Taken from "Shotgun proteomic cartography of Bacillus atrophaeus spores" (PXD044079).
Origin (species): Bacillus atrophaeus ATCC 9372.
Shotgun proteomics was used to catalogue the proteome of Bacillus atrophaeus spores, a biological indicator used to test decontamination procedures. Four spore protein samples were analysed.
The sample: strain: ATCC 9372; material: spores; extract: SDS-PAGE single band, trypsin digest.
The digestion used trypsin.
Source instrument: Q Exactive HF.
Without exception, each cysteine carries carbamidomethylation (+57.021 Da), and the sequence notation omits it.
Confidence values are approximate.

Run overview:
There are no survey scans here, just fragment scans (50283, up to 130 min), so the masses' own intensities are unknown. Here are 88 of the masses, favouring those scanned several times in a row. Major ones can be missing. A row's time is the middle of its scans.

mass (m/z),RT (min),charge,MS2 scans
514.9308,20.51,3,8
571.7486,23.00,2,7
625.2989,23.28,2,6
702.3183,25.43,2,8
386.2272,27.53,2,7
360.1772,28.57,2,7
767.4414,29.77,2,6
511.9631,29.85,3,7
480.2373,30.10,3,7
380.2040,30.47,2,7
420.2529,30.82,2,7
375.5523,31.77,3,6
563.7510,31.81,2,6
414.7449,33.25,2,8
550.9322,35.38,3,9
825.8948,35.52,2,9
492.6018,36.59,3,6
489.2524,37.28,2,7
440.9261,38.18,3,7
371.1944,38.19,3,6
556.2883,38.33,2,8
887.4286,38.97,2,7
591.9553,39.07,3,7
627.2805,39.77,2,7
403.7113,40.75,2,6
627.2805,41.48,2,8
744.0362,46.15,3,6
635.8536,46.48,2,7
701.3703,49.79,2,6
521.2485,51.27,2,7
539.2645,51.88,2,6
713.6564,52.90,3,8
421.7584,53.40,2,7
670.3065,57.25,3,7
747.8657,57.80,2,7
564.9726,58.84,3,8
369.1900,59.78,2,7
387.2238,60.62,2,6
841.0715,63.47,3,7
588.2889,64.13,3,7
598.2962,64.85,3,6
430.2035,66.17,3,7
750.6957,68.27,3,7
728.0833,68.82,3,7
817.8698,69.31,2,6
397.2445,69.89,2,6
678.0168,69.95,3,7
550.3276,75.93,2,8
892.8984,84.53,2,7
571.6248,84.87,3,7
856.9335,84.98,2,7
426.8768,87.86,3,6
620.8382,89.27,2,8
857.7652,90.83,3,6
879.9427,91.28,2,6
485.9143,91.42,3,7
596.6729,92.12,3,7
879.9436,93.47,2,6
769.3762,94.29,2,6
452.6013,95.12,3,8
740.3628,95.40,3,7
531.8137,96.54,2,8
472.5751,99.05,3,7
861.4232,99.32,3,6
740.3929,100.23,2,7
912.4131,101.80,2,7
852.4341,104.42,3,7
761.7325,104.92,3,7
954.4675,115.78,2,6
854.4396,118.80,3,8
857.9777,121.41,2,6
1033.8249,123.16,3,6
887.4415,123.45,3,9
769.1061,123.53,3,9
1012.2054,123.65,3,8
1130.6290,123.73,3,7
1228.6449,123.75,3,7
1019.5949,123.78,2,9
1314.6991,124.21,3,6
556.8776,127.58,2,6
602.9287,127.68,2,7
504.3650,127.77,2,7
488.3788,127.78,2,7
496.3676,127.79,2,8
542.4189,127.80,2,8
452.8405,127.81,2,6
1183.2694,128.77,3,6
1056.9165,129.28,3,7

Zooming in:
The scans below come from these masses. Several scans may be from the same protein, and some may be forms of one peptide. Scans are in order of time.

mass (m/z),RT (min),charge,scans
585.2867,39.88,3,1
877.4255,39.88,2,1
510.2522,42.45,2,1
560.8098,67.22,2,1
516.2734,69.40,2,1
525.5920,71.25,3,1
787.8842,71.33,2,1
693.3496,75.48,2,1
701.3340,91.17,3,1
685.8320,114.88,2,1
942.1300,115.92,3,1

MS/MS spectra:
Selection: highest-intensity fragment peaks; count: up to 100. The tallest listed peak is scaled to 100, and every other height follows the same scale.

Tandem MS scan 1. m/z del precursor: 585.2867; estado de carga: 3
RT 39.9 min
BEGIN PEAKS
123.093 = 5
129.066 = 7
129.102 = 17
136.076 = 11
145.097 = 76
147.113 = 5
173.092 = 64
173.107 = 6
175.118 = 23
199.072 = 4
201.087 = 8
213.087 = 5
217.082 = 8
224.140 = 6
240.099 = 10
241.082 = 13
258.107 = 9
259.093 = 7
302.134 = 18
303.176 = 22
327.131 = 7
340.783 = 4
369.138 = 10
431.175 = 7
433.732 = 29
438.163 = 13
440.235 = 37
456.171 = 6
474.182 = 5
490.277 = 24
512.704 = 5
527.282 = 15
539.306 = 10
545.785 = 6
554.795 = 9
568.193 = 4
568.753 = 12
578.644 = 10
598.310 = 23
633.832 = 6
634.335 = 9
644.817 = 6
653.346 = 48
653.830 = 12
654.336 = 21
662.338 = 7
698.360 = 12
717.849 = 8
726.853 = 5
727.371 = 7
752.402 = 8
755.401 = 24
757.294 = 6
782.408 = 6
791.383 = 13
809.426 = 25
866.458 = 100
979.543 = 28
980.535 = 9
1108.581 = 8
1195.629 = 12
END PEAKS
Candidate: TAEEQSEIGGVNVHQR (firm)
Ions assigned:
a2	145.097
b2	173.092
y1	175.118
int. SE-H2O	199.072
int. AE	201.087
int. SE	217.082
int. EQ-H2O	240.099
int. EE-H2O	241.082
int. EQ	258.107
int. EE	259.093
b3	302.134
y2	303.176
b4	431.175
y8^2	433.732
y3	440.235
int. EEQS	474.182
y9^2	490.277
y4	539.306
y10-H2O^2	545.785
y10^2	554.795
y11^2	598.310
y5	653.346
y12-NH3^2	653.830
y12^2	662.338
y13-H2O^2	717.849
y13^2	726.853
b7-H2O	757.294
y14^2	791.383
y7	809.426
y8	866.458
y9	979.543
y10	1108.581

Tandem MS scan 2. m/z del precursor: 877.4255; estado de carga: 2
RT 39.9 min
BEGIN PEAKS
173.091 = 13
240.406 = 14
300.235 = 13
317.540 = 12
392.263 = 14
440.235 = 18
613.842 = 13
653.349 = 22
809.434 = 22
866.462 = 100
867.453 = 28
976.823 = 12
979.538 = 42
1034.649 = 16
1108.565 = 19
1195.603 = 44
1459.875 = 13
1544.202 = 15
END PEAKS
Same neutral mass as scan 1, in a different charge state and at about the same time. Shared peaks include that scan's b2, y3, y5, y7, y8, y9 and y10.
Candidate: TAEEQSEIGGVNVHQR (firm)
Ions assigned:
b2	173.091
y3	440.235
y5	653.349
y7	809.434
y8	866.462
y9	979.538
y10	1108.565
y11	1195.603

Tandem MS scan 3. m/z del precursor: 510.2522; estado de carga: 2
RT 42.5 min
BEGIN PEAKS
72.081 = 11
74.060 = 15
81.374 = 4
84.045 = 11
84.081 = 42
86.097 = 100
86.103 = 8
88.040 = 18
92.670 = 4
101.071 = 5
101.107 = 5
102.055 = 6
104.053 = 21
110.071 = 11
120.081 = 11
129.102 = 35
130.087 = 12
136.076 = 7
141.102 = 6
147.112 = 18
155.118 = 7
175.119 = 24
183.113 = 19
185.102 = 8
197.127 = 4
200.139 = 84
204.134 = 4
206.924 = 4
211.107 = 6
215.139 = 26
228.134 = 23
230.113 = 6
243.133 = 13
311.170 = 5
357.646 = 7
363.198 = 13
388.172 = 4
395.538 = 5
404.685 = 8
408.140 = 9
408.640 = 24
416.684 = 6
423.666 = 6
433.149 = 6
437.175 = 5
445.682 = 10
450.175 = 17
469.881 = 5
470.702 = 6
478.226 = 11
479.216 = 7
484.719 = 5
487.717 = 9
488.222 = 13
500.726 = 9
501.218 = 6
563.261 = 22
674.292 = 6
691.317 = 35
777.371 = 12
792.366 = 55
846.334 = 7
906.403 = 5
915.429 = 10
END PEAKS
Candidate: NLTQICDR (firm)
Ions assigned:
immonium T	74.060
immonium Q-NH3	84.045
immonium L/I	86.097
immonium D	88.040
immonium Q	101.071
y1	175.119
int. LT-H2O	197.127
a2	200.139
b2-NH3	211.107
int. LT	215.139
b2	228.134
int. TQ	230.113
b3-H2O	311.170
y6-NH3^2	388.172
y3-NH3	433.149
y3	450.175
y4	563.261
y5-NH3	674.292
y5	691.317
y6	792.366

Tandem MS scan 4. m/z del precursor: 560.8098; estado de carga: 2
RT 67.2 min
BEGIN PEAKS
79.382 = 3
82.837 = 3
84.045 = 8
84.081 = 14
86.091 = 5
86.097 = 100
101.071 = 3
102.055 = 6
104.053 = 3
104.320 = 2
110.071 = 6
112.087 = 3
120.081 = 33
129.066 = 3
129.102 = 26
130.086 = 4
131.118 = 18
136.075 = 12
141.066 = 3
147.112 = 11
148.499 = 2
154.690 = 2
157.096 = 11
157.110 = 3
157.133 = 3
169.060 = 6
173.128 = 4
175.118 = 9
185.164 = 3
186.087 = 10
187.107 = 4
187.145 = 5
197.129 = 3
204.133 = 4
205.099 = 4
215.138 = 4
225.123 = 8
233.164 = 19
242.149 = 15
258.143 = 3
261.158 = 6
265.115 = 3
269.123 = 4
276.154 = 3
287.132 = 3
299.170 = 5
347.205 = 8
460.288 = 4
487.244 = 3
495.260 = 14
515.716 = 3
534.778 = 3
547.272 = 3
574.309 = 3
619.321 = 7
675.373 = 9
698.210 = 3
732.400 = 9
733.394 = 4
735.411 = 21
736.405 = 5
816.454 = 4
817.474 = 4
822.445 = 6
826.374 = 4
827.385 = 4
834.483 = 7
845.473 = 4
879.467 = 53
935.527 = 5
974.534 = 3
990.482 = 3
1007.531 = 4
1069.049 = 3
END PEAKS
Candidate: IQGFNTLTAR (firm)
Ions assigned:
immonium Q-NH3	84.045
immonium L/I	86.097
immonium Q	101.071
immonium R-NH3	112.087
immonium F	120.081
y1-H2O	157.110
y1	175.118
int. QG	186.087
int. TL-CO	187.145
int. TL-H2O	197.129
int. TL	215.138
b2-NH3	225.123
b2	242.149
b3	299.170
y3	347.205
y4	460.288
y9-H2O^2	495.260
y6	675.373
y7	822.445
y8	879.467
y9	1007.531

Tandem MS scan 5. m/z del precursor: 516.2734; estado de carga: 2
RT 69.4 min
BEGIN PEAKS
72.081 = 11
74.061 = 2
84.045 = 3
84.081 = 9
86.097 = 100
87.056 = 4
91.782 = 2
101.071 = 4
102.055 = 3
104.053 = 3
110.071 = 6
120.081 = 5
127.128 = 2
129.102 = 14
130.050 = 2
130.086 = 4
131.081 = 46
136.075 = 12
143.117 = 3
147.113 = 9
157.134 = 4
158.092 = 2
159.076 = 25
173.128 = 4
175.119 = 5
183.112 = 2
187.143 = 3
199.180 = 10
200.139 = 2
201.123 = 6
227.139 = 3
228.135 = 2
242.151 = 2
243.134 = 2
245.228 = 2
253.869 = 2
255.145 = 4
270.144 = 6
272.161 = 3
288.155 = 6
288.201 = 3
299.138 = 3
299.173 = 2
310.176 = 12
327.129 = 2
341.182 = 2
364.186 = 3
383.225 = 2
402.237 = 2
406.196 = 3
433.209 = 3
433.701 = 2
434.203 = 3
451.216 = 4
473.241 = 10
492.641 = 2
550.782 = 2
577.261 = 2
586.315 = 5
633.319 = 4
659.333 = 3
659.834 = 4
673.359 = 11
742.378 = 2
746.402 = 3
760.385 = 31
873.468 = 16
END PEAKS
Candidate: SALSSLYYK (firm)
Ions assigned:
immonium K-NH3	84.081
immonium L/I	86.097
y1-H2O	129.102
y1-NH3	130.086
a2	131.081
immonium Y	136.075
y1	147.113
b2	159.076
int. LS-CO	173.128
int. LS-H2O	183.112
int. LS	201.123
int. LSS-H2O	270.144
b3	272.161
int. LSS	288.155
y2	310.176
b4-H2O	341.182
int. SLY	364.186
int. SSLY	451.216
y3	473.241
y4	586.315
y5	673.359
y6-H2O	742.378
y6	760.385
y7	873.468

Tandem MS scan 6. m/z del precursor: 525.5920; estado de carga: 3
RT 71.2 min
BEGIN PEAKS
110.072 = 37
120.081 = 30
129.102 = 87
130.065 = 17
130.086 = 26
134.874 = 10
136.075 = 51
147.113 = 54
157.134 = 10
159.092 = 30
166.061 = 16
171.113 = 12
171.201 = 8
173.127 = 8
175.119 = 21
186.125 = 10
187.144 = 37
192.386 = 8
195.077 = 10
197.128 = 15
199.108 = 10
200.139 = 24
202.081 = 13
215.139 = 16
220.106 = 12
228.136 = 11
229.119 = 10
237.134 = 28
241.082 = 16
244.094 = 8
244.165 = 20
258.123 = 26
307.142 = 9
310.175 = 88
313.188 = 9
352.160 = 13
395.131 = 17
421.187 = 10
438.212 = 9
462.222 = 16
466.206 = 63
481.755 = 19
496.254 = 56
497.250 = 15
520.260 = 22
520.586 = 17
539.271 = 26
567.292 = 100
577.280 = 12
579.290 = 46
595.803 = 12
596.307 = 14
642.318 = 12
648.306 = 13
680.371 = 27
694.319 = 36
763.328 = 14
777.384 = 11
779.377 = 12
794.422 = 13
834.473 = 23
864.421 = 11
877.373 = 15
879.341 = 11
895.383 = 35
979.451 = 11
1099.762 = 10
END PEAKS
Candidate: VHDNLDSNIAWYK (firm)
Ions assigned:
immonium H	110.072
y1-H2O	129.102
y1-NH3	130.086
immonium Y	136.075
y1	147.113
immonium W	159.092
int. NL-CO	200.139
int. SN	202.081
int. NL	228.136
int. LD	229.119
b2	237.134
int. AW	258.123
y2	310.175
b3	352.160
int. AWY	421.187
a4	438.212
b4	466.206
y3	496.254
y4	567.292
b5	579.290
y5	680.371
b6	694.319
b7-H2O	763.328
y6-NH3	777.384
y6	794.422
y7-NH3	864.421
b8-H2O	877.373
b8	895.383
y8-NH3	979.451

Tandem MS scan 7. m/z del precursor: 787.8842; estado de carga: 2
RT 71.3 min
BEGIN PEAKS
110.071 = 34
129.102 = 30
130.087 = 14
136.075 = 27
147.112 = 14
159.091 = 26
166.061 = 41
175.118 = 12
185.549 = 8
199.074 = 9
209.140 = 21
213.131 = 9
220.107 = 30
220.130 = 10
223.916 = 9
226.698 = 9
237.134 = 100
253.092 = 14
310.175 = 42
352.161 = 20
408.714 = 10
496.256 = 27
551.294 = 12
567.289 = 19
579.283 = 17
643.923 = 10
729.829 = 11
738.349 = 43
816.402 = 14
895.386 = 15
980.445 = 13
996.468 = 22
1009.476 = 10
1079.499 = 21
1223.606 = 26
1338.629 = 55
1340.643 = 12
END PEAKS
Same neutral mass as scan 6, at another charge and at about the same time. Shared peaks include that scan's b2, b3, b5, b8, y1, y2, y3 and y4.
Candidate: VHDNLDSNIAWYK (firm)
Ions assigned:
immonium H	110.071
y1-H2O	129.102
y1-NH3	130.087
immonium Y	136.075
y1	147.112
immonium W	159.091
a2	209.140
b2	237.134
int. HD	253.092
y2	310.175
b3	352.161
y3	496.256
a5	551.294
y4	567.289
b5	579.283
y12-NH3^2	729.829
y12^2	738.349
b8	895.386
y8	996.468
b10	1079.499
y10	1223.606
y11	1338.629

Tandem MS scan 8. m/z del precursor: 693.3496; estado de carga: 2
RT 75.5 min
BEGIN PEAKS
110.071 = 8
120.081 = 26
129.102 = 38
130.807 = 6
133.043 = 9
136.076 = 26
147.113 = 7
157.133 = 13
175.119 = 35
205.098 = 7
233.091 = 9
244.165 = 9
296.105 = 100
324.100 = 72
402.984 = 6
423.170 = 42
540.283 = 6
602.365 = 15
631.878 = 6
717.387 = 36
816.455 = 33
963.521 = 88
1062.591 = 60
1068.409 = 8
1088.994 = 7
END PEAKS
Candidate: CYVFVDELGKR (firm)
Ions assigned:
immonium F	120.081
a1	133.043
immonium Y	136.076
y1	175.119
a2	296.105
b2	324.100
b3	423.170
y5	602.365
y6	717.387
y7	816.455
y8	963.521
y9	1062.591

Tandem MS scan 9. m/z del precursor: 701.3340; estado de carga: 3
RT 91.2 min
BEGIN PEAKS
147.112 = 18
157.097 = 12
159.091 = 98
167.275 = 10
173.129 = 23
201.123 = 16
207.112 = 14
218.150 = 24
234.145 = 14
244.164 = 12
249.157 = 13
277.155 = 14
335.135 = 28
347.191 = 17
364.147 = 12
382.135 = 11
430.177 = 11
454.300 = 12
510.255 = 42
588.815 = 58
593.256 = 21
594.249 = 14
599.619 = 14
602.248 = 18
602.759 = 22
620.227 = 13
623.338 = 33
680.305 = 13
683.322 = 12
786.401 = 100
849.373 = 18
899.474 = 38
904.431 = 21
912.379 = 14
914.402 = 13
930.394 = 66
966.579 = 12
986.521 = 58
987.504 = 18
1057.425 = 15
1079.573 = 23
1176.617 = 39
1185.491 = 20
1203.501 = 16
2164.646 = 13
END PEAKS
Candidate: KFDHEDSAWSIYLYEAK (firm)
Ions assigned:
y1	147.112
immonium W	159.091
y2-NH3	201.123
y2	218.150
int. IY-CO	249.157
int. IY	277.155
y3	347.191
int. YEA	364.147
int. DHE	382.135
b7^2	430.177
y4	510.255
b10-H2O^2	593.256
b10^2	602.248
y5	623.338
y6	786.401
y7	899.474
b8-H2O	912.379
b8	930.394
y8	986.521
b10-H2O	1185.491
b10	1203.501

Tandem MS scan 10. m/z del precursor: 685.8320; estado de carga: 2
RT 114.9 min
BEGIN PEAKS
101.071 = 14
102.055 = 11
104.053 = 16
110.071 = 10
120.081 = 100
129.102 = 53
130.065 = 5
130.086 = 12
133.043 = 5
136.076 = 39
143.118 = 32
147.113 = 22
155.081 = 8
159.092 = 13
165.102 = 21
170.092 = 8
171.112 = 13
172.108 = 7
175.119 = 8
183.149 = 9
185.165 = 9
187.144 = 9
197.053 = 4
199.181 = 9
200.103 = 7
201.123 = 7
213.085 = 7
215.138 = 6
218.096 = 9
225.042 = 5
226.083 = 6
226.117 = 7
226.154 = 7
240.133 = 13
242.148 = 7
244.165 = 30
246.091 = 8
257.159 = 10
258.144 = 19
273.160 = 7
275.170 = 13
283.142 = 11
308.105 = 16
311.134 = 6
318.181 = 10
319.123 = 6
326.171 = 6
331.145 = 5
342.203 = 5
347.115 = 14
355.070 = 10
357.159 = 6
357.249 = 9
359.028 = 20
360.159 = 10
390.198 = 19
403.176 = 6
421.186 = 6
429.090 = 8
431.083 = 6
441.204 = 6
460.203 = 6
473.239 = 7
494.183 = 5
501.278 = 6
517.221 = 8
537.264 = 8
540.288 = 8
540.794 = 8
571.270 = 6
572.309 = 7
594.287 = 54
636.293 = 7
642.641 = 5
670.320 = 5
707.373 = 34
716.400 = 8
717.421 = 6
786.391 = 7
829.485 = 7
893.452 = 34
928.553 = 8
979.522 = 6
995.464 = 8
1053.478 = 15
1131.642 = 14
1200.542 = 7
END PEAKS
Candidate: GLFCWIGFDQK (firm)
Ions assigned:
immonium Q	101.071
immonium F	120.081
y1-H2O	129.102
y1-NH3	130.086
immonium C(cam)	133.043
a2	143.118
y1	147.113
immonium W	159.092
b2	171.112
y2-H2O	257.159
y2-NH3	258.144
y2	275.170
b3	318.181
y3	390.198
int. LFC	421.186
b4-H2O	460.203
int. FCW	494.183
int. CWIG	517.221
y4	537.264
y5	594.287
y6	707.373
y7	893.452
y8	1053.478
y9	1200.542

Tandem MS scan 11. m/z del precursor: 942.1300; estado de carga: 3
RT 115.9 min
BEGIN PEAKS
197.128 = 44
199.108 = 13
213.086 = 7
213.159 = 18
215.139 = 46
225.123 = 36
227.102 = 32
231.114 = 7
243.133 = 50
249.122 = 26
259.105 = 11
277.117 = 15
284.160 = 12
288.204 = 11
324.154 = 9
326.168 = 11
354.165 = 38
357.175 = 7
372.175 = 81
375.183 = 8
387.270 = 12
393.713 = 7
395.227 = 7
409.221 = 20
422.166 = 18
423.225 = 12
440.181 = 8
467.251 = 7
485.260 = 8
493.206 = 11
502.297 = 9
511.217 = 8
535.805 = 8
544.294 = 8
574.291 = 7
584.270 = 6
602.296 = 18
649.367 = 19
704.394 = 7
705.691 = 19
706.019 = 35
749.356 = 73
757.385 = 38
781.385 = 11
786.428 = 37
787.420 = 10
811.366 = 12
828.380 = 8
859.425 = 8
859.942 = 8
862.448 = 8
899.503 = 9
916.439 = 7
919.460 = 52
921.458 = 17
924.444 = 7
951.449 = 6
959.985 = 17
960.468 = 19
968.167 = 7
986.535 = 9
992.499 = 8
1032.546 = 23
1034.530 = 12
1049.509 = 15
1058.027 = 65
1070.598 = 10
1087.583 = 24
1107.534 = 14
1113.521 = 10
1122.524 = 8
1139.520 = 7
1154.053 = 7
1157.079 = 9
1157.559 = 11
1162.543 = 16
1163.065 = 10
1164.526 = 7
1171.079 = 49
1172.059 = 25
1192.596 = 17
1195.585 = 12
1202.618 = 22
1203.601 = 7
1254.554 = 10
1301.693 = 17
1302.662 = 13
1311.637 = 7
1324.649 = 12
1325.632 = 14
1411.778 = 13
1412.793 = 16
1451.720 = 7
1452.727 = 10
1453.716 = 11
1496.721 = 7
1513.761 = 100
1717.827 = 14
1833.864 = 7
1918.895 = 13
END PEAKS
Candidate: EFYAVEQFN(+0.98)EIKEYIGLPQDAYR picked at isotope +1 (tentative) or EFYAVEQ(+0.98)FNEIKEYIGLPQDAYR picked at isotope +1 (speculative) or EFYAVEQFNEIKEYIGLPQDAYR picked at isotope +2 (speculative)
Either deamidation, or the instrument picked a heavier isotope.
Ions assigned under the best match:
a2	249.122
b2-H2O	259.105
b2	277.117
y6^2	375.183
y3	409.221
b3-H2O	422.166
b3	440.181
b4-H2O	493.206
b4	511.217
y6	749.356
y7	862.448
y8	919.460
y9	1032.546
y18^2	1107.534
y19^2	1157.079
y20^2	1192.596
y11	1324.649
y12	1452.727

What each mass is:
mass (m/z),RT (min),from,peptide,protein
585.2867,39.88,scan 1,TAEEQSEIGGVNVHQR,Tetratricopeptide repeat protein (A0ABM5LXW7)
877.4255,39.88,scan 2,TAEEQSEIGGVNVHQR,Tetratricopeptide repeat protein (A0ABM5LXW7)
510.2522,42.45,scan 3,NLTQICDR,CsbB (A0ABN3Z5Z7)
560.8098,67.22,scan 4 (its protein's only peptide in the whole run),IQGFNTLTAR,Spore coat protein H (A0ABM5M234) (rests on one peptide)
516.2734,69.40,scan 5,SALSSLYYK,CsbB (A0ABN3Z5Z7)
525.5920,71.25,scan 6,VHDNLDSNIAWYK,Integral inner membrane protein (A0ABN3ZAM6)
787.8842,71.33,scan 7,VHDNLDSNIAWYK,Integral inner membrane protein (A0ABN3ZAM6)
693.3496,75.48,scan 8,CYVFVDELGKR,Integral inner membrane protein (A0ABN3ZAM6)
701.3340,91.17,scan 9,KFDHEDSAWSIYLYEAK,Integral inner membrane protein (A0ABN3ZAM6)
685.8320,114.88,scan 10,GLFCWIGFDQK,CsbB (A0ABN3Z5Z7)
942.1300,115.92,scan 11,EFYAVEQFN(+0.98)EIKEYIGLPQDAYR picked at isotope +1 (uncertain),Integral inner membrane protein (A0ABN3ZAM6)

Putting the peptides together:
- Scans 3, 5 and 10: 3 peptides of CsbB (BATR1942_01865, A0ABN3Z5Z7). These scans cover residues 56-63, 133-141 and 181-191 of its 317 residues.
- Scans 6, 7, 8, 9 and 11: 4 peptides of Integral inner membrane protein (BATR1942_04420, A0ABN3ZAM6). These scans cover residues 40-52, 409-431, 490-500 and 548-564 of its 564 residues.